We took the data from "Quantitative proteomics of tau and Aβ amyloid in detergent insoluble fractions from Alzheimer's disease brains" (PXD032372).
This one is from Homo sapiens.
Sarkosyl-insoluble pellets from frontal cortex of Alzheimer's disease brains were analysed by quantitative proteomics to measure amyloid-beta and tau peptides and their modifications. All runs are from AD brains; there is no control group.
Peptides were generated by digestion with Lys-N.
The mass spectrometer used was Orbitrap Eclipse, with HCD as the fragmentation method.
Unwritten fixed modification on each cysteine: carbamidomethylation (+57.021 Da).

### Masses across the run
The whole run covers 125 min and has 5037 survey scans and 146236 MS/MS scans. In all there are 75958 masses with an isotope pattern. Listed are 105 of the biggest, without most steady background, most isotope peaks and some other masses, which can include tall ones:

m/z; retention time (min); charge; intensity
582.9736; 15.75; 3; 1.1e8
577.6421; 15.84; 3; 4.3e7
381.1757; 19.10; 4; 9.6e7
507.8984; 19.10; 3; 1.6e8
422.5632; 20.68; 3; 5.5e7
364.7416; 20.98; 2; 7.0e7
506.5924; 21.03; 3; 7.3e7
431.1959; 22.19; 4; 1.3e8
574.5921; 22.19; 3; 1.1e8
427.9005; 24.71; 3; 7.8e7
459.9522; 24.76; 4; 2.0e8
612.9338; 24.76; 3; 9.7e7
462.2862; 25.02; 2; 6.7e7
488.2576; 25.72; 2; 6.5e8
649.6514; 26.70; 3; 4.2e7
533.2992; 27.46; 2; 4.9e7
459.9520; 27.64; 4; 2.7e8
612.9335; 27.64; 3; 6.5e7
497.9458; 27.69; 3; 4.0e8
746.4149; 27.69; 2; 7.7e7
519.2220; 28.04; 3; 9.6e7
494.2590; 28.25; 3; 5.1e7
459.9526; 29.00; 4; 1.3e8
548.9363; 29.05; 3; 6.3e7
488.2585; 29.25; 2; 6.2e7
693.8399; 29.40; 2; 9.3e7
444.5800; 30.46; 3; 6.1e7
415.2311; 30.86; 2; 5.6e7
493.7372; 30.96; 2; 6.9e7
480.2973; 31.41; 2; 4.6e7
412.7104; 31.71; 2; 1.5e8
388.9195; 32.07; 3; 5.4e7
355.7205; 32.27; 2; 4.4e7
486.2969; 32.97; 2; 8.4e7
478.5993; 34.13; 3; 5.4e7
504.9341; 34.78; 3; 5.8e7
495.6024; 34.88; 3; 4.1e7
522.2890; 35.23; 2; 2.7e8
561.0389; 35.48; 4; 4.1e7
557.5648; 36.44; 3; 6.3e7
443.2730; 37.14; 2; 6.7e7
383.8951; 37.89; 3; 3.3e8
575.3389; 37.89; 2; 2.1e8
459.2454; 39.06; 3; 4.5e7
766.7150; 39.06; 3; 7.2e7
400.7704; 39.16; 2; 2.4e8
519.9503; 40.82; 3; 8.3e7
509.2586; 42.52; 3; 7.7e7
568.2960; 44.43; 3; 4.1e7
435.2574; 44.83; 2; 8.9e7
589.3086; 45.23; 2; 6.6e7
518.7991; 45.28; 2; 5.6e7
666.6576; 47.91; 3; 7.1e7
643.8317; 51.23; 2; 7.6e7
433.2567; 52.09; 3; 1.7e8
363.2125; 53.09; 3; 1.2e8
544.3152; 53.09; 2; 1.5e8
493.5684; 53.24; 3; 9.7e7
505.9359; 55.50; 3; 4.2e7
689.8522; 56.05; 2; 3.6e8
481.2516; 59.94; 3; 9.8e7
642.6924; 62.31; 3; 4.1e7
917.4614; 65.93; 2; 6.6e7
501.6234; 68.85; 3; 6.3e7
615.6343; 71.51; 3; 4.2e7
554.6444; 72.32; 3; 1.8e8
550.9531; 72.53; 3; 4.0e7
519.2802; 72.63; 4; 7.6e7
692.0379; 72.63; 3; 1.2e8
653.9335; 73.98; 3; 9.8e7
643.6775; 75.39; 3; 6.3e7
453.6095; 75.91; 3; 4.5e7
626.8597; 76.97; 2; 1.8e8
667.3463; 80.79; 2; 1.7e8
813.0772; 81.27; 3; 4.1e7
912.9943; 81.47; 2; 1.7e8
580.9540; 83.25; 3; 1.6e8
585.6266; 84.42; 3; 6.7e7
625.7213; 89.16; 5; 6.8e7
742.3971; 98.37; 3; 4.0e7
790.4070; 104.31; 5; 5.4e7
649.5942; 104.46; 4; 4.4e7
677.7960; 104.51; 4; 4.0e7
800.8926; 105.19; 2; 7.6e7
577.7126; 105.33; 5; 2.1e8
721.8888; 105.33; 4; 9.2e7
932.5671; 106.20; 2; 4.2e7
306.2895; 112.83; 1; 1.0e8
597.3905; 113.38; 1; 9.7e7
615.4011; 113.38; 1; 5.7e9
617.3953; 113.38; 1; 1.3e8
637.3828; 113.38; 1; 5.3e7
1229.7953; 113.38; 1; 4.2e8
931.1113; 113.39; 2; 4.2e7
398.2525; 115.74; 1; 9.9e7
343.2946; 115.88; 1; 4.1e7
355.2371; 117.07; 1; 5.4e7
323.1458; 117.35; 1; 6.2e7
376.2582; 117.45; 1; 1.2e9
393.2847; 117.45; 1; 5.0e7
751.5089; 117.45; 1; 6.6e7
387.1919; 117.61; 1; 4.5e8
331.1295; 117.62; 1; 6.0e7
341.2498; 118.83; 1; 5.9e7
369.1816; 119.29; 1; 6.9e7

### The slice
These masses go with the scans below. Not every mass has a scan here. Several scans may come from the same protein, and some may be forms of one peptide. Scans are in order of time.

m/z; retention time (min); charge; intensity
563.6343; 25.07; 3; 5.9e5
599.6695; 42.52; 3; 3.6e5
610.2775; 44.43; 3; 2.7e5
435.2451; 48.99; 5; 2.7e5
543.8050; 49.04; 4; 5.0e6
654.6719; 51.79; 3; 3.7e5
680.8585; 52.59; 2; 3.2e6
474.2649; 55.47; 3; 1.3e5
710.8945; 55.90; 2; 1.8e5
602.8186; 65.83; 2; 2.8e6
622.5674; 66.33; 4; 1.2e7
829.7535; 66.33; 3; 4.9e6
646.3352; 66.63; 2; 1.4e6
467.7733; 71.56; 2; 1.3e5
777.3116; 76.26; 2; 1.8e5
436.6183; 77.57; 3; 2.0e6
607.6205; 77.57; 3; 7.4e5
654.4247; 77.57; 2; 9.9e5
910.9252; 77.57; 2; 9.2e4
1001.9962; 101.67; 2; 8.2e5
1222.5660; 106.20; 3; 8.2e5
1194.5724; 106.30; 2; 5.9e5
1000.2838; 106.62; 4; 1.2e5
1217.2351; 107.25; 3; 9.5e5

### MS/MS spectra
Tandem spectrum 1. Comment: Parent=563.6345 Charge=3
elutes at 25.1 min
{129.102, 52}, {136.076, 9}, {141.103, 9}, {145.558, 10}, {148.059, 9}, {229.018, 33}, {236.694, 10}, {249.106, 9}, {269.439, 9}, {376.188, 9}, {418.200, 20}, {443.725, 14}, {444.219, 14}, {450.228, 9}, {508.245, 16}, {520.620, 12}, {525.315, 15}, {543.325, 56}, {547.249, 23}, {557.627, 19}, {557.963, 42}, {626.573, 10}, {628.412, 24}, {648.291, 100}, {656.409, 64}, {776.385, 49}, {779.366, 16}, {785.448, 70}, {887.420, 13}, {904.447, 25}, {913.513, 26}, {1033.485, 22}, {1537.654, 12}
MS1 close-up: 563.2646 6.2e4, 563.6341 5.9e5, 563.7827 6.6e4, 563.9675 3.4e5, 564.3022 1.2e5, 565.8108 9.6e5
Assignment: RVISSIEQKTERNE
How sure: confident, 99%
Source protein: 14-3-3 protein beta/alpha (YWHAB, P31946)
Fragment ions:
148.059: y1
418.200: y3
443.725: y7-H2O²⁺
444.219: y7-NH3²⁺
508.245: y8-H2O²⁺
525.315: b5-H2O
543.325: b5
547.249: y4
557.627: p-H2O³⁺
557.963: p-NH3³⁺
628.412: a6
648.291: y5
656.409: b6
776.385: y6
785.448: b7
887.420: y7-NH3
904.447: y7
913.513: b8
1033.485: y8

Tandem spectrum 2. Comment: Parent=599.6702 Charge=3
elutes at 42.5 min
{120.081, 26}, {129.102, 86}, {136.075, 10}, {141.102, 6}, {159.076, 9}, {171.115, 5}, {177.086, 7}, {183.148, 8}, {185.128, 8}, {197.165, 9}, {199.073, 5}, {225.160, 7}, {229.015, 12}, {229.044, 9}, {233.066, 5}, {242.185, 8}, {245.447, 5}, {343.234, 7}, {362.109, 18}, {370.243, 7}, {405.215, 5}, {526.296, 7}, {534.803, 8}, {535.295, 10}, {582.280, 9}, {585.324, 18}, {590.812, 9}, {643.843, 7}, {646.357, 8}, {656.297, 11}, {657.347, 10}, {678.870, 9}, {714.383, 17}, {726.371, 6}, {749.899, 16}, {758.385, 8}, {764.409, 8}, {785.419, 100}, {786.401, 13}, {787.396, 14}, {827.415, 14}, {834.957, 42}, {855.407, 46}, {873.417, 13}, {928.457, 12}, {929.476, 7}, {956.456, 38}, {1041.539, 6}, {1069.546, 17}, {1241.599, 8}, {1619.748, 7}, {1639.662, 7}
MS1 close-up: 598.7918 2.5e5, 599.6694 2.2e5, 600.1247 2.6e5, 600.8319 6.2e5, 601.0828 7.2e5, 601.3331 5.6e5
Assignment: KVAAAAGLAVEREGRLGE
How sure: fairly confident, 90%
Source protein: Isoform 2 of Synaptotagmin-7 (SYT7, O43581-2) (or a close relative)
Fragment ions:
141.102: b3-H2O²⁺
370.243: b4
678.870: y13²⁺
714.383: y14²⁺
749.899: y15²⁺
785.419: y16²⁺
834.957: y17²⁺
928.457: y8-NH3

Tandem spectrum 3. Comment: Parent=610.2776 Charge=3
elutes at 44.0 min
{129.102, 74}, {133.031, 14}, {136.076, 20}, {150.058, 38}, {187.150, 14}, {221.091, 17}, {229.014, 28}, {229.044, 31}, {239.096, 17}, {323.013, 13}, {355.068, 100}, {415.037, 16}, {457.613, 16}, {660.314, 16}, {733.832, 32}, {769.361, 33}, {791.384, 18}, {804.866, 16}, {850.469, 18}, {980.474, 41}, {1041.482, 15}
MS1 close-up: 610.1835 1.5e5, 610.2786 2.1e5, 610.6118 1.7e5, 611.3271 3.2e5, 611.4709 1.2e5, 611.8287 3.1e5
Assignment: KLAEQAERYDDM[Oxidation]AAAM
How sure: fairly confident, 90%
Source protein: 14-3-3 protein beta/alpha (YWHAB, P31946)
Fragment ions:
136.076: imm Y
150.058: y1
221.091: y2
660.314: b11²⁺
733.832: b12²⁺
769.361: b13²⁺
804.866: b14²⁺

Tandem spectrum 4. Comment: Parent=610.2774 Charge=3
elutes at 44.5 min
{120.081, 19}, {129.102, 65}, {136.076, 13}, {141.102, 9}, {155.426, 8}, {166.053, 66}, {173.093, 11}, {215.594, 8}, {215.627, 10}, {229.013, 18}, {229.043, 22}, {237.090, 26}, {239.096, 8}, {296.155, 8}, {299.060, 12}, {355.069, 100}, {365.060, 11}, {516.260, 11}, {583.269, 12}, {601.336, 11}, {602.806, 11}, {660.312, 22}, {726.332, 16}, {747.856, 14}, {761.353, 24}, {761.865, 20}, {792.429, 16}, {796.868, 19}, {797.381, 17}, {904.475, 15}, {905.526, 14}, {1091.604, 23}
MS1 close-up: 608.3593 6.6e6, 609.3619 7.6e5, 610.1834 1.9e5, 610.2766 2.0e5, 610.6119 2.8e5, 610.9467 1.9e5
Assignment: KLAEQAERYDDMAAAM[Oxidation]
How sure: fairly confident, 90%
Source protein: 14-3-3 protein beta/alpha (YWHAB, P31946)
Fragment ions:
136.076: imm Y
166.053: y1
173.093: y2-CH4SO
237.090: y2
602.806: b10²⁺
660.312: b11²⁺
761.353: b13²⁺
796.868: b14²⁺

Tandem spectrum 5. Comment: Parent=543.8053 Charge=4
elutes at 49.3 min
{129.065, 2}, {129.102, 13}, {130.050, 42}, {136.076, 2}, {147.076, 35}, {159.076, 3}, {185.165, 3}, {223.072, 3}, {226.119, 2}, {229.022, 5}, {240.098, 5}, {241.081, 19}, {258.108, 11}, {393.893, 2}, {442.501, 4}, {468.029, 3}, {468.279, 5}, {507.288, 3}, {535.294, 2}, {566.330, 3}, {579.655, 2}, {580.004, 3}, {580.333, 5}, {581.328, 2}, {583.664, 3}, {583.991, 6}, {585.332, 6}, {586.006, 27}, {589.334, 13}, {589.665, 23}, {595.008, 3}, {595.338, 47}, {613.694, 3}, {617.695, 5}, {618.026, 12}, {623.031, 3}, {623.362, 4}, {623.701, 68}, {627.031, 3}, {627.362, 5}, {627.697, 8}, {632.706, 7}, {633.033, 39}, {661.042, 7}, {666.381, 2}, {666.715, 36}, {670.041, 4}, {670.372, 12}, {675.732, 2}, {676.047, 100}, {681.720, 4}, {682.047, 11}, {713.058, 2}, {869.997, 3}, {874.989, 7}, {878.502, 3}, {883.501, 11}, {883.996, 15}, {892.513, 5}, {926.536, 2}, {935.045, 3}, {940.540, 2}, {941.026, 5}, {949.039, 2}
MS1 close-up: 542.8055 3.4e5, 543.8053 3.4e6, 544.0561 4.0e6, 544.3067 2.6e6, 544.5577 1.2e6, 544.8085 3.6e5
Assignment: KNVVGARRSSWRVISSIEQ
How sure: fairly confident, 90%
Source protein: 14-3-3 protein beta/alpha (YWHAB, P31946) (or a close relative)
Fragment ions:
129.065: y1-H2O
130.050: y1-NH3
147.076: y1
226.119: b2-NH3
258.108: y2-H2O
535.294: y13³⁺
566.330: b15³⁺
595.338: b16³⁺
633.033: b17³⁺
676.047: b18³⁺
682.047: y18³⁺
883.501: b16-H2O²⁺
883.996: b16-NH3²⁺
892.513: b16²⁺
940.540: b17-NH3²⁺
949.039: b17²⁺

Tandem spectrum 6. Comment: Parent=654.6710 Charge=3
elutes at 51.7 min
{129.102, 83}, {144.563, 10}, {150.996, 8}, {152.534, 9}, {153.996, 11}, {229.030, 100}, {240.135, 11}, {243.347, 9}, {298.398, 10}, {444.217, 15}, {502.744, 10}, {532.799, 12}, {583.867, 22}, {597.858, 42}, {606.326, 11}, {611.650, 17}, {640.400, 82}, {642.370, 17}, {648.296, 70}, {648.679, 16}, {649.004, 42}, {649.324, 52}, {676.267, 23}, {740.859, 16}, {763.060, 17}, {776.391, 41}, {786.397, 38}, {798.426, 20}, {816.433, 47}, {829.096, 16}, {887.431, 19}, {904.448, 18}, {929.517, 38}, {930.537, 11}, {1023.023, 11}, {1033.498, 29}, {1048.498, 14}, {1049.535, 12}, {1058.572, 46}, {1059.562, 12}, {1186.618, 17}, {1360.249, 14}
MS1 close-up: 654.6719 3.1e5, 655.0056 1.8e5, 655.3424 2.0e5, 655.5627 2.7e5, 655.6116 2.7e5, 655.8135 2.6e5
Compared with scan 1, this peptide measures about 273.11 Da heavier. The peaks in common include that scan's y5, y6, y7 and y8. Moved by the same mass: that scan's b5 to 816.433 (b7 here), b6 to 929.517 (b8 here), b7 to 1058.572 (b9 here), b8 to 1186.618 (b10 here).
Assignment: SWRVISSIEQKTERNE
How sure: fairly confident, 90%
Source protein: 14-3-3 protein beta/alpha (YWHAB, P31946)
Fragment ions:
444.217: y7-NH3²⁺
642.370: b5
648.296: y5
648.679: p-H2O³⁺
649.004: p-NH3³⁺
776.391: y6
798.426: b7-H2O
816.433: b7
887.431: y7-NH3
904.448: y7
929.517: b8
1033.498: y8
1058.572: b9
1186.618: b10

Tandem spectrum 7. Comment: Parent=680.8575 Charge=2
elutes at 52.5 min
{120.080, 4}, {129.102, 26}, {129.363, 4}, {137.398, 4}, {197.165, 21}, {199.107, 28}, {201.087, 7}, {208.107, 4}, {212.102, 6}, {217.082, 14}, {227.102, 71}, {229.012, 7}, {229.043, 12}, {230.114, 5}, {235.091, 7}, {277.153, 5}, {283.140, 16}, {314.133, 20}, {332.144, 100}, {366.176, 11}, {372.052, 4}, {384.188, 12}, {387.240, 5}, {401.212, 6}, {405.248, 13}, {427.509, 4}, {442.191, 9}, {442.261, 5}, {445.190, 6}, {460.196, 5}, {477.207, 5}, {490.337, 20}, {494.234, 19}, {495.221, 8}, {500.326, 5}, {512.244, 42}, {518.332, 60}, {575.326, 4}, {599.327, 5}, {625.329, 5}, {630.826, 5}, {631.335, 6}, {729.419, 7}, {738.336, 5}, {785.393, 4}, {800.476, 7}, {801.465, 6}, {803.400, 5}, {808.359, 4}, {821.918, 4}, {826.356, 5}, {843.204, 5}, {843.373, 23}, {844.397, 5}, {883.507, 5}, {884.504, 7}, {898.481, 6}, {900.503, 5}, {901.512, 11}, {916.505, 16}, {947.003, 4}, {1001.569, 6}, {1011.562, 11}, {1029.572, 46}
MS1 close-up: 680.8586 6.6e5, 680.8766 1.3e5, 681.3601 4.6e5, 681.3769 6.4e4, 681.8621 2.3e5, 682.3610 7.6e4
Assignment: KYLIPNATQPES
How sure: confident, 99%
Source protein: 14-3-3 protein beta/alpha (YWHAB, P31946)
Fragment ions:
199.107: PE-CO internal
212.102: PN internal
217.082: y2-H2O
227.102: PE internal
230.114: TQ internal
235.091: y2
277.153: YL internal
283.140: PNA internal
314.133: y3-H2O
332.144: y3
384.188: PNAT internal
387.240: b3-H2O
405.248: b3
442.191: y4-H2O
442.261: b8-H2O²⁺
460.196: y4
490.337: a4
500.326: b4-H2O
512.244: PNATQ internal
518.332: b4
729.419: b6
800.476: b7
826.356: y8-NH3
843.373: y8
883.507: b8-H2O
901.512: b8
1001.569: a9
1011.562: b9-H2O
1029.572: b9

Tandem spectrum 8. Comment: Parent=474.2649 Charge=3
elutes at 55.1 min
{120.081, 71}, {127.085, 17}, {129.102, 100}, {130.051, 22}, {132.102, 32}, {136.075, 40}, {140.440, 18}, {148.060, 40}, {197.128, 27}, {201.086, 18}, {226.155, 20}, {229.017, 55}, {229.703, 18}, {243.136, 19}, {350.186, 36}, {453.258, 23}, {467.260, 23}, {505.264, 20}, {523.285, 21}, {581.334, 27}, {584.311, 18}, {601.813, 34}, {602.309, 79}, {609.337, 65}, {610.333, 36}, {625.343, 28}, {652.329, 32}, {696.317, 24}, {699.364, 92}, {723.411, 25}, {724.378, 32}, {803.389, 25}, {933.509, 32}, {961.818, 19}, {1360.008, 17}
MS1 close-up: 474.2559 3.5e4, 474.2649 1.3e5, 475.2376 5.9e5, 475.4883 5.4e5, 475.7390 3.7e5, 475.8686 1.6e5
Assignment: KFAVYLPPKAETG
How sure: fairly confident, 90%
Source protein: S-formylglutathione hydrolase (ESD, P10768)
Fragment ions:
120.081: imm F
136.075: imm Y
350.186: y7²⁺
505.264: y5
523.285: PPKAE internal
602.309: y6
609.337: b5
699.364: y7

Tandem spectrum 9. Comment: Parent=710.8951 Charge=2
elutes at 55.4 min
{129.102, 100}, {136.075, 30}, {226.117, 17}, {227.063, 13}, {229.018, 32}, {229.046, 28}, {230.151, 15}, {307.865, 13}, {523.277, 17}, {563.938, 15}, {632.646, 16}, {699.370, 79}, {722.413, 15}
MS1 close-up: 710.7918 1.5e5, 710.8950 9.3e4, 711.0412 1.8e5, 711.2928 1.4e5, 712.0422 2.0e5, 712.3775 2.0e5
Assignment: KFAVYLPPKAETG
How sure: tentative, 60%
Source protein: S-formylglutathione hydrolase (ESD, P10768), if the peptide is right
Fragment ions:
136.075: imm Y
699.370: y7
722.413: b6

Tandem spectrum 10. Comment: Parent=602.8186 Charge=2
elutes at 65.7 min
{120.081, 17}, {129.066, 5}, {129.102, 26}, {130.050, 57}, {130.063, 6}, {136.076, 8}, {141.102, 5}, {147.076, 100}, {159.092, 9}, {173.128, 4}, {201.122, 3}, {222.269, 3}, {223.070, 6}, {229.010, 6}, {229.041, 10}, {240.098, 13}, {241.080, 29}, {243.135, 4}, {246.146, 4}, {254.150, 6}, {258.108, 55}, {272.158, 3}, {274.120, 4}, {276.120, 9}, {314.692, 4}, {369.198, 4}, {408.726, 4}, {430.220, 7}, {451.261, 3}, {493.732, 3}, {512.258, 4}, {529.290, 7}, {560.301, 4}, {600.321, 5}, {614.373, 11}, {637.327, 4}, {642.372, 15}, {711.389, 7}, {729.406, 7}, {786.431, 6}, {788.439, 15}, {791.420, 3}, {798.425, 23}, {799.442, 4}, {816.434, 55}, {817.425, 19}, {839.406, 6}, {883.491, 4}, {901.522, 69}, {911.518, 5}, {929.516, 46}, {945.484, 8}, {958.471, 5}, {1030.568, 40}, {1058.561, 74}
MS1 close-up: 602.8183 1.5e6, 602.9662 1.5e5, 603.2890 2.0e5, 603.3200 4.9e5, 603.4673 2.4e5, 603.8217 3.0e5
Relative to scan 6, the neutral mass is about 757.37 Da lighter. Recurring here: scan 6's b5, b7, b8 and b9. Moved by the same mass: that scan's y7 to 147.076 (y1 here).
Assignment: SWRVISSIEQ
How sure: confident, 99%
Source protein: 14-3-3 protein beta/alpha (YWHAB, P31946) (or a close relative)
Fragment ions:
129.066: y1-H2O
130.050: y1-NH3
147.076: y1
159.092: imm W
173.128: IS-CO internal
201.122: IS internal
243.135: IE internal
258.108: y2-H2O
274.120: b2
276.120: y2
408.726: b7²⁺
430.220: b3
512.258: b4-NH3
529.290: b4
642.372: b5
711.389: b6-H2O
729.406: b6
788.439: a7
798.425: b7-H2O
816.434: b7
901.522: a8
911.518: b8-H2O
929.516: b8
1030.568: a9
1058.561: b9

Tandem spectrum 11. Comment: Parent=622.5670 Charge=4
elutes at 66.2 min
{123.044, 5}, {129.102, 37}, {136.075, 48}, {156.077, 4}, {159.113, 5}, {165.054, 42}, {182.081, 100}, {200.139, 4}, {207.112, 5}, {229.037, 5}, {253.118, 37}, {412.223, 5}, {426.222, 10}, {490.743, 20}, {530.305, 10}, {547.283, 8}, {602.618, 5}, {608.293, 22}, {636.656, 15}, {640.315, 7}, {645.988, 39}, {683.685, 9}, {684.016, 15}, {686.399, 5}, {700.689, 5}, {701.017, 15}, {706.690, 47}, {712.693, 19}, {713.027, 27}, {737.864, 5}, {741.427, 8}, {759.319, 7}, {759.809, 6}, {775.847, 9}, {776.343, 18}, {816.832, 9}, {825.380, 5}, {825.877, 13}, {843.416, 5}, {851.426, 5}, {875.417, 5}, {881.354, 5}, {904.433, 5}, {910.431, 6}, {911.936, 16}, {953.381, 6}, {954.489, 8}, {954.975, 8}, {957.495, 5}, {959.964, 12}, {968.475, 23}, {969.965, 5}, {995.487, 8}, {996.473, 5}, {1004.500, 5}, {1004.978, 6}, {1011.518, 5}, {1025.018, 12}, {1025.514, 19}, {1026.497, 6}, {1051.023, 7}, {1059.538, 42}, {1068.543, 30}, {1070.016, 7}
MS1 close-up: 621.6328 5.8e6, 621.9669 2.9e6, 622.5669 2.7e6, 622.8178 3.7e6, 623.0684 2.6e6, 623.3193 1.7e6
Assignment: KAVTEQGHELSNEERNLLSVAY
How sure: fairly confident, 90%
Source protein: 14-3-3 protein beta/alpha (YWHAB, P31946)
Fragment ions:
136.075: imm Y
182.081: y1
200.139: b2
253.118: y2
426.222: b8²⁺
490.743: b9²⁺
547.283: b10²⁺
608.293: b16³⁺
645.988: b17³⁺
683.685: b18³⁺
684.016: b18³⁺ iso1
712.693: b19³⁺
713.027: b19³⁺ iso1
911.936: b16²⁺
959.964: b17-NH3²⁺
968.475: b17²⁺
1025.018: b18²⁺
1025.514: b18²⁺ iso1
1059.538: b19-H2O²⁺
1068.543: b19²⁺

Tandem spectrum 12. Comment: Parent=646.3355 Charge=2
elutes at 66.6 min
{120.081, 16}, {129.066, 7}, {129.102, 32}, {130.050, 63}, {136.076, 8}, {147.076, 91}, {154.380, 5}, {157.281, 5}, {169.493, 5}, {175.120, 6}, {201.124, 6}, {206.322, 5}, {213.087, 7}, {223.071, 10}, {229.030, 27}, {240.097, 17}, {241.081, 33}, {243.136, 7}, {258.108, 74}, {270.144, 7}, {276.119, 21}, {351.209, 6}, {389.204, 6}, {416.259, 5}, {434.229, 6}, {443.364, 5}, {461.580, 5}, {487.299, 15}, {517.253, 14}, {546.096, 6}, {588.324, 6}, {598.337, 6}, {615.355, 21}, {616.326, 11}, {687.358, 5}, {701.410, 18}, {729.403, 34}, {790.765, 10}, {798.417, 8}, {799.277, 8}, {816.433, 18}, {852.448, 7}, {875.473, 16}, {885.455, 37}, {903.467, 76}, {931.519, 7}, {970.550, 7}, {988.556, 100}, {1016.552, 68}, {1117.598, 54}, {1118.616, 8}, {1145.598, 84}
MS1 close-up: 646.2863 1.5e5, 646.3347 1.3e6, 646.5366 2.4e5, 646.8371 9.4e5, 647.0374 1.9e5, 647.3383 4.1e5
Against scan 10, the neutral mass is about 87.03 Da heavier. The peaks in common include scan 10's y1 and y2. Moved by the same mass: that scan's b3 to 517.253 (b4 here), b4 to 616.326 (b5 here), b5 to 729.403 (b6 here), b6 to 816.433 (b7 here), b7 to 903.467 (b8 here).
Assignment: SSWRVISSIEQ
How sure: confident, 99%
Source protein: 14-3-3 protein beta/alpha (YWHAB, P31946) (or a close relative)
Fragment ions:
129.066: y1-H2O
130.050: y1-NH3
147.076: y1
201.124: IS internal
258.108: y2-H2O
276.119: y2
389.204: y3
517.253: b4
588.324: a5
616.326: b5
701.410: a6
729.403: b6
816.433: b7
875.473: a8
885.455: b8-H2O
903.467: b8
931.519: y8
988.556: a9
1016.552: b9
1117.598: y9
1145.598: b10

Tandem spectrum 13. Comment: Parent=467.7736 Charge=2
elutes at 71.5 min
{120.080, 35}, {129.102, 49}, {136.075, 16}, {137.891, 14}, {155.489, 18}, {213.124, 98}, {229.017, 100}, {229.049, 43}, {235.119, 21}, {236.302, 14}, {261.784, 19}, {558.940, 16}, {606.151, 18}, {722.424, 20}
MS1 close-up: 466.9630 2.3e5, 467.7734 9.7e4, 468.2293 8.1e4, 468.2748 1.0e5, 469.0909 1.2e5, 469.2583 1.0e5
Assignment: KFAVYLPP
How sure: tentative, 60%
Source protein: S-formylglutathione hydrolase (ESD, P10768), if the peptide is right
Fragment ions:
120.080: imm F
136.075: imm Y
213.124: y2
722.424: b6

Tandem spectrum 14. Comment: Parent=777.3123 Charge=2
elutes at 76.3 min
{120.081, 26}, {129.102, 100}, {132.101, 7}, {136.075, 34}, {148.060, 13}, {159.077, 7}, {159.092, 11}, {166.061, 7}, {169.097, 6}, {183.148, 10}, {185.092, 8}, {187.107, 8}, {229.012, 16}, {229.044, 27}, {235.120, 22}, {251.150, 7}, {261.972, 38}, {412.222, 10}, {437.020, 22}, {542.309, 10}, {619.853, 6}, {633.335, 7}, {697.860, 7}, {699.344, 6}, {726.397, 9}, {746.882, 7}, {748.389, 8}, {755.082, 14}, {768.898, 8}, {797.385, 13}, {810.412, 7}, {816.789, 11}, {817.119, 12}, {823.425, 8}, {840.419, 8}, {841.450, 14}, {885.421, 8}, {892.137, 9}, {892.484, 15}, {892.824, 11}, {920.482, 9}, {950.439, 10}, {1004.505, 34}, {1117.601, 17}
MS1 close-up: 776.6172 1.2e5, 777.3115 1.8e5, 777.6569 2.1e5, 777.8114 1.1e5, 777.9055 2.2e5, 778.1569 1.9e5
Assignment: not identified

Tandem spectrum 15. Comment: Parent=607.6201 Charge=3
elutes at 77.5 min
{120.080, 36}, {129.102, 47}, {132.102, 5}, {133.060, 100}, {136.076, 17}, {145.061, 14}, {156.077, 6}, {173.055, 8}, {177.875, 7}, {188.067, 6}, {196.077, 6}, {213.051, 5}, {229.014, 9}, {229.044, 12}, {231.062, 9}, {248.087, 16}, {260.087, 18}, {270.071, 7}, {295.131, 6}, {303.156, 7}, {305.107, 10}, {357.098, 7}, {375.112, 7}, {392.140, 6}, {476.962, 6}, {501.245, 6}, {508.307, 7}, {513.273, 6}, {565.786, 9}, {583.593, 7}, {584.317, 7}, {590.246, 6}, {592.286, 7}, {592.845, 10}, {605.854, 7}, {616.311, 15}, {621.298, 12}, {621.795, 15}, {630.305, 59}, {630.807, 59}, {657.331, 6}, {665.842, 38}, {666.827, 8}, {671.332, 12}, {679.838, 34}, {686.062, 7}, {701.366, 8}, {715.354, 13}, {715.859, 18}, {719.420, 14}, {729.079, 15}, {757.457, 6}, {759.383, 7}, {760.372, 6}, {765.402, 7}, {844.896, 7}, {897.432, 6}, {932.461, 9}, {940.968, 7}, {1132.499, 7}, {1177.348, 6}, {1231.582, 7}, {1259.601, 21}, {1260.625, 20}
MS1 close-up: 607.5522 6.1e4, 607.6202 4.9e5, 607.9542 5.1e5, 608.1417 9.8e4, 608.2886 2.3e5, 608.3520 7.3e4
Assignment: KGDYFRYLSEVASGDN
How sure: fairly confident, 90%
Source protein: 14-3-3 protein beta/alpha (YWHAB, P31946)
Fragment ions:
120.080: imm F
133.060: y1
136.076: imm Y
145.061: SG internal
173.055: GD internal
231.062: y2-NH3
248.087: y2
260.087: SGD internal
305.107: y3
375.112: y4-NH3
392.140: y4
565.786: b9²⁺
621.298: b10-H2O²⁺
621.795: b10-NH3²⁺
630.305: b10²⁺
630.807: b10²⁺ iso1
679.838: b11²⁺
715.354: b12²⁺
715.859: b12²⁺ iso1
844.896: b15²⁺
1259.601: b10

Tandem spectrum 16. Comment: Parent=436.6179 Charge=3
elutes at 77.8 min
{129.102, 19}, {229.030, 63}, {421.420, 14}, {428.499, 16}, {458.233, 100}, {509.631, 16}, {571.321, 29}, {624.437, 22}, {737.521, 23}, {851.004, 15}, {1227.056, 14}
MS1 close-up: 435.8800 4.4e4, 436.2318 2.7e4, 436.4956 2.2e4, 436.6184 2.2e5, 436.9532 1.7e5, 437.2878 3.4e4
Assignment: KIIVLGLLPRGE
How sure: fairly confident, 90%
Source protein: Platelet-activating factor acetylhydrolase IB subunit alpha2 (PAFAH1B2, P68402)
Fragment ions:
458.233: y4
571.321: y5
624.437: b6
737.521: b7

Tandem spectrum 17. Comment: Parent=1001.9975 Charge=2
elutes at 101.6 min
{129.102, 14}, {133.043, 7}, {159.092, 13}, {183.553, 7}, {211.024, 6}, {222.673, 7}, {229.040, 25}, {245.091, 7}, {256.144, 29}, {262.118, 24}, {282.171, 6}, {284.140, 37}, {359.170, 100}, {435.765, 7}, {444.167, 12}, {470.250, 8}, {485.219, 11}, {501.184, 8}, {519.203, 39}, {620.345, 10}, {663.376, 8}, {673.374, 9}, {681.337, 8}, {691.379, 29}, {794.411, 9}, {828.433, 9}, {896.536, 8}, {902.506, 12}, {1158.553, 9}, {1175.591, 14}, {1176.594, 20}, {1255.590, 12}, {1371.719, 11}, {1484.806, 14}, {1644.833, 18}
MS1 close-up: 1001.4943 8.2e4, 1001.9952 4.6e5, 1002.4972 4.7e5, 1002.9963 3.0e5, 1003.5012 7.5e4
Assignment: KSVSAFAPICNPVLCPWG
How sure: fairly confident, 90%
Source protein: S-formylglutathione hydrolase (ESD, P10768)
Fragment ions:
133.043: imm C(cam)
159.092: imm W
256.144: PW-CO internal
262.118: y2
284.140: PW internal
359.170: y3
485.219: PICN internal
519.203: y4
620.345: b6
673.374: b7-H2O
681.337: PICNPV internal
691.379: b7
1158.553: b11-NH3
1175.591: b11
1176.594: b11 iso1
1371.719: b13
1484.806: b14
1644.833: b15

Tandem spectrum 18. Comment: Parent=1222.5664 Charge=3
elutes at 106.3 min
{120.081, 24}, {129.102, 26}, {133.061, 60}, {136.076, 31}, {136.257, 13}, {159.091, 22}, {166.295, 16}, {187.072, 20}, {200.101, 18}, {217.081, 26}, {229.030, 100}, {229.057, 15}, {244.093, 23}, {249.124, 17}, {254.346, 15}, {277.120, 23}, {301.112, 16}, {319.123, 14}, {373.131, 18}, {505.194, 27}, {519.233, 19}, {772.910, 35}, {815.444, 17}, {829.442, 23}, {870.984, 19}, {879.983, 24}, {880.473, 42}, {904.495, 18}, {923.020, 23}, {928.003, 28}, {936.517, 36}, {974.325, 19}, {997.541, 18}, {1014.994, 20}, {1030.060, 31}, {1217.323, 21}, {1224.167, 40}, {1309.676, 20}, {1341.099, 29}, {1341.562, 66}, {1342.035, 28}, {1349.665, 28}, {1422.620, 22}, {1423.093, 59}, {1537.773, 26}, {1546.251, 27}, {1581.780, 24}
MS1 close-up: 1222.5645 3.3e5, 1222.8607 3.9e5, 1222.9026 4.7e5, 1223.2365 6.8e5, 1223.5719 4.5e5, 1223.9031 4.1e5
Assignment: KDSTLIM[Oxidation]QLLRDNLTLWTSENQGDEGDAGEGEN
How sure: tentative, 60%
Source protein: 14-3-3 protein beta/alpha (YWHAB, P31946), if the peptide is right
Fragment ions:
133.061: y1
159.091: imm W
244.093: y2-H2O
301.112: y3-H2O
319.123: y3
505.194: y5
772.910: b13²⁺
829.442: b14²⁺
870.984: b15-H2O²⁺
879.983: b15²⁺
928.003: b16-NH3²⁺
936.517: b16²⁺
974.325: y10-H2O
1422.620: y26-NH3²⁺

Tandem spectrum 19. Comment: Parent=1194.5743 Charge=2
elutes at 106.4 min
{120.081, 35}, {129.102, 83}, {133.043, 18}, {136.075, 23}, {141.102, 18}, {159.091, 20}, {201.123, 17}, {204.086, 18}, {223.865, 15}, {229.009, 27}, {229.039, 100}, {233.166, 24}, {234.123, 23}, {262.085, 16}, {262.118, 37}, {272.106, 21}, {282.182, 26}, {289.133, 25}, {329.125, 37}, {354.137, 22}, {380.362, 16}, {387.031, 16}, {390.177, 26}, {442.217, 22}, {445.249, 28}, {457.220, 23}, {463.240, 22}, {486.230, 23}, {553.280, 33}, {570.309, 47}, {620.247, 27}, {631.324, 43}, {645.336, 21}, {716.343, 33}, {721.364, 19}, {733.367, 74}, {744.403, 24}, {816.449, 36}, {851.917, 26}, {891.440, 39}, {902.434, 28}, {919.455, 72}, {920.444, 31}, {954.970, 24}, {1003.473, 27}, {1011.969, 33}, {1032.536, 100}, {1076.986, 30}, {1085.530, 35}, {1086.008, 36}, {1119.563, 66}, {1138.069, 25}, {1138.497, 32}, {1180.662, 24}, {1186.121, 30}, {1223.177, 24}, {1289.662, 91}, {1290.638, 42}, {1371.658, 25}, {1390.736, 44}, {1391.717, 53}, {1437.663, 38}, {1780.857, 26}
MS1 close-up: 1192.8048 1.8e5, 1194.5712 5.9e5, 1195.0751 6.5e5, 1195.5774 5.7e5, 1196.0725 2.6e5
Assignment: KCPALYWLSGLTCTEQNFIS
How sure: confident, 99%
Source protein: S-formylglutathione hydrolase (ESD, P10768)
Fragment ions:
120.081: imm F
133.043: imm C(cam)
136.075: imm Y
159.091: imm W
201.123: y2-H2O
234.123: NF-CO internal
262.085: TC internal
262.118: NF internal
272.106: b2-NH3
282.182: PAL internal
289.133: b2
390.177: QNF internal
445.249: PALY internal
457.220: b4
553.280: b5-NH3
570.309: b5
631.324: PALYW internal
645.336: b11²⁺
716.343: b6-NH3
733.367: b6
902.434: b7-NH3
919.455: b7
954.970: b16²⁺
1003.473: b17-NH3²⁺
1011.969: b17²⁺
1032.536: b8
1076.986: b18-NH3²⁺
1085.530: b18²⁺
1119.563: b9
1289.662: b11
1390.736: b12
1780.857: b15

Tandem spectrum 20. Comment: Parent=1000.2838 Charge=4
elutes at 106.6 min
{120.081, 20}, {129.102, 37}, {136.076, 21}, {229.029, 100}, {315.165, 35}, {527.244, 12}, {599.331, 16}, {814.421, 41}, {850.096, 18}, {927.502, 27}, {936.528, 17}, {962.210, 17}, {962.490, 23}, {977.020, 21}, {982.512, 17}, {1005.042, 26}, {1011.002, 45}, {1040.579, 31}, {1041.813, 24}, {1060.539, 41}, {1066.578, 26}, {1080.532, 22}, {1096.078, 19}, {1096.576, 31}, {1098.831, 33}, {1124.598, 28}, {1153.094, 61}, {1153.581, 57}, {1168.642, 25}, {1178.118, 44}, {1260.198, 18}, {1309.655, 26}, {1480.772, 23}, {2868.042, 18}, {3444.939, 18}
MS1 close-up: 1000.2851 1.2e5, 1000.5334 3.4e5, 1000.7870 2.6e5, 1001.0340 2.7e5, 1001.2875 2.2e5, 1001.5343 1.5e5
Assignment: KVIVVWVGTNNHENTAEEVAGGIEAIVQLINTRQPQA
How sure: fairly confident, 90%
Source protein: Platelet-activating factor acetylhydrolase IB subunit alpha2 (PAFAH1B2, P68402)
Fragment ions:
315.165: y3
599.331: y5
814.421: y7
927.502: y8
1011.002: b18²⁺
1040.579: y9
1060.539: b19²⁺
1096.078: b20²⁺
1096.576: b20²⁺ iso1
1153.094: b22²⁺
1168.642: y10
1309.655: b25²⁺

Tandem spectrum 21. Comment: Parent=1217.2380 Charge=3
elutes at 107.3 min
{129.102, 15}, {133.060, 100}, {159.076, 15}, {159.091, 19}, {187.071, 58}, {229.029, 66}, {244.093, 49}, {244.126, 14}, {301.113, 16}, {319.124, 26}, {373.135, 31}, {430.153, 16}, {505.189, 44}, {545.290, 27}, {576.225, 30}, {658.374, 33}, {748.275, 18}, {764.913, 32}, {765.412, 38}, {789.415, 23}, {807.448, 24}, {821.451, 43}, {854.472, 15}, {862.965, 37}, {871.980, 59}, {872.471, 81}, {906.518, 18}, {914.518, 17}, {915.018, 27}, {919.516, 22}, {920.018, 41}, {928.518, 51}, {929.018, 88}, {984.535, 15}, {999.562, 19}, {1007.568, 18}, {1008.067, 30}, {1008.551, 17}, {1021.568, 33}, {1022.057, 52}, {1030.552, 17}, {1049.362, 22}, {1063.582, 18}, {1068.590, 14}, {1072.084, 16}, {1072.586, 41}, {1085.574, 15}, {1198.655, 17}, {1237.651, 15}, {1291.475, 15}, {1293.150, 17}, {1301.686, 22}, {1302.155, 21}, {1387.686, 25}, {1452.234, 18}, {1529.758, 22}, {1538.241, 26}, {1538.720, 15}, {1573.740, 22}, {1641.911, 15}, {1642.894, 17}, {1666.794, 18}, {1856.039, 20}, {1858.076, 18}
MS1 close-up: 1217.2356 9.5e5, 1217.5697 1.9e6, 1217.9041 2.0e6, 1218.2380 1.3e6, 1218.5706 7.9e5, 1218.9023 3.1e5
Assignment: KDSTLIMQLLRDNLTLWTSENQGDEGDAGEGEN
How sure: confident, 99%
Source protein: 14-3-3 protein beta/alpha (YWHAB, P31946)
Fragment ions:
133.060: y1
159.076: EG-CO internal
159.091: imm W
187.071: EG internal
244.093: y2-H2O
244.126: b2
301.113: y3-H2O
319.124: y3
373.135: EGDA internal
430.153: y4-H2O
505.189: y5
545.290: b5
576.225: y6
658.374: b6
748.275: y8
764.913: b13²⁺
765.412: b13²⁺ iso1
789.415: b7
821.451: b14²⁺
862.965: b15-H2O²⁺
871.980: b15²⁺
919.516: b16-H2O²⁺
920.018: b16-NH3²⁺
928.518: b16²⁺
929.018: b16²⁺ iso1
1021.568: b17²⁺
1030.552: b9
1049.362: y11
1063.582: b18-NH3²⁺
1072.084: b18²⁺
1072.586: b18²⁺ iso1
1291.475: y13
1641.911: b14
1856.039: b16

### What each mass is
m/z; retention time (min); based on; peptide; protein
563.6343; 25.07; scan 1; RVISSIEQKTERNE; YWHAB
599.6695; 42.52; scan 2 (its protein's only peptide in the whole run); KVAAAAGLAVEREGRLGE; SYT7 (or a close relative) (rests on one peptide)
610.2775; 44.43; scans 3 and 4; KLAEQAERYDDM[Oxidation]AAAM; YWHAB
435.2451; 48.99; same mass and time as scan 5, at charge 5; KNVVGARRSSWRVISSIEQ; YWHAB (or a close relative)
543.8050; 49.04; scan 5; KNVVGARRSSWRVISSIEQ; YWHAB (or a close relative)
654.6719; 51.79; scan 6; SWRVISSIEQKTERNE; YWHAB
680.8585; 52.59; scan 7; KYLIPNATQPES; YWHAB
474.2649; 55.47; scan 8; KFAVYLPPKAETG; ESD
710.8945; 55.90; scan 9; KFAVYLPPKAETG (uncertain); ESD, if the peptide is right
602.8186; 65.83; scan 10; SWRVISSIEQ; YWHAB (or a close relative)
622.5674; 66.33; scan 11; KAVTEQGHELSNEERNLLSVAY; YWHAB
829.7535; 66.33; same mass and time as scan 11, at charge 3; KAVTEQGHELSNEERNLLSVAY; YWHAB
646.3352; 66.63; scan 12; SSWRVISSIEQ; YWHAB (or a close relative)
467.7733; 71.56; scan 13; KFAVYLPP (uncertain); ESD, if the peptide is right
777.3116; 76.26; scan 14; unknown; -
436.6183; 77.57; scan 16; KIIVLGLLPRGE; PAFAH1B2
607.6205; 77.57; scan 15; KGDYFRYLSEVASGDN; YWHAB
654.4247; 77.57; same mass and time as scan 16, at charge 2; KIIVLGLLPRGE; PAFAH1B2
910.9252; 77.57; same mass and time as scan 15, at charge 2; KGDYFRYLSEVASGDN; YWHAB
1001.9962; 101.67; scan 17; KSVSAFAPICNPVLCPWG; ESD
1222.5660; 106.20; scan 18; KDSTLIM[Oxidation]QLLRDNLTLWTSENQGDEGDAGEGEN (uncertain); YWHAB, if the peptide is right
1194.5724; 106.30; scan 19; KCPALYWLSGLTCTEQNFIS; ESD
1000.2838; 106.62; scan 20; KVIVVWVGTNNHENTAEEVAGGIEAIVQLINTRQPQA; PAFAH1B2
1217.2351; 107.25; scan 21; KDSTLIMQLLRDNLTLWTSENQGDEGDAGEGEN; YWHAB

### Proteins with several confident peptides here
- Scans 1, 3, 4, 5, 6, 7, 10, 11, 12, 15 and 21: 10 peptides of 14-3-3 protein beta/alpha (YWHAB, P31946). These scans cover residues 13-75, 105-116, 124-139 and 214-246 of its 246 residues. 3 of the peptides could also come from a close relative. Scan 18 may belong here too.
- Scans 8, 17 and 19: 3 peptides of S-formylglutathione hydrolase (ESD, P10768). These scans cover residues 31-63 and 167-184 of its 282 residues. Scans 9 and 13 may belong here too.
- Scans 16 and 20: 2 peptides of Platelet-activating factor acetylhydrolase IB subunit alpha2 (PAFAH1B2, P68402). These scans cover residues 96-144 of its 229 residues.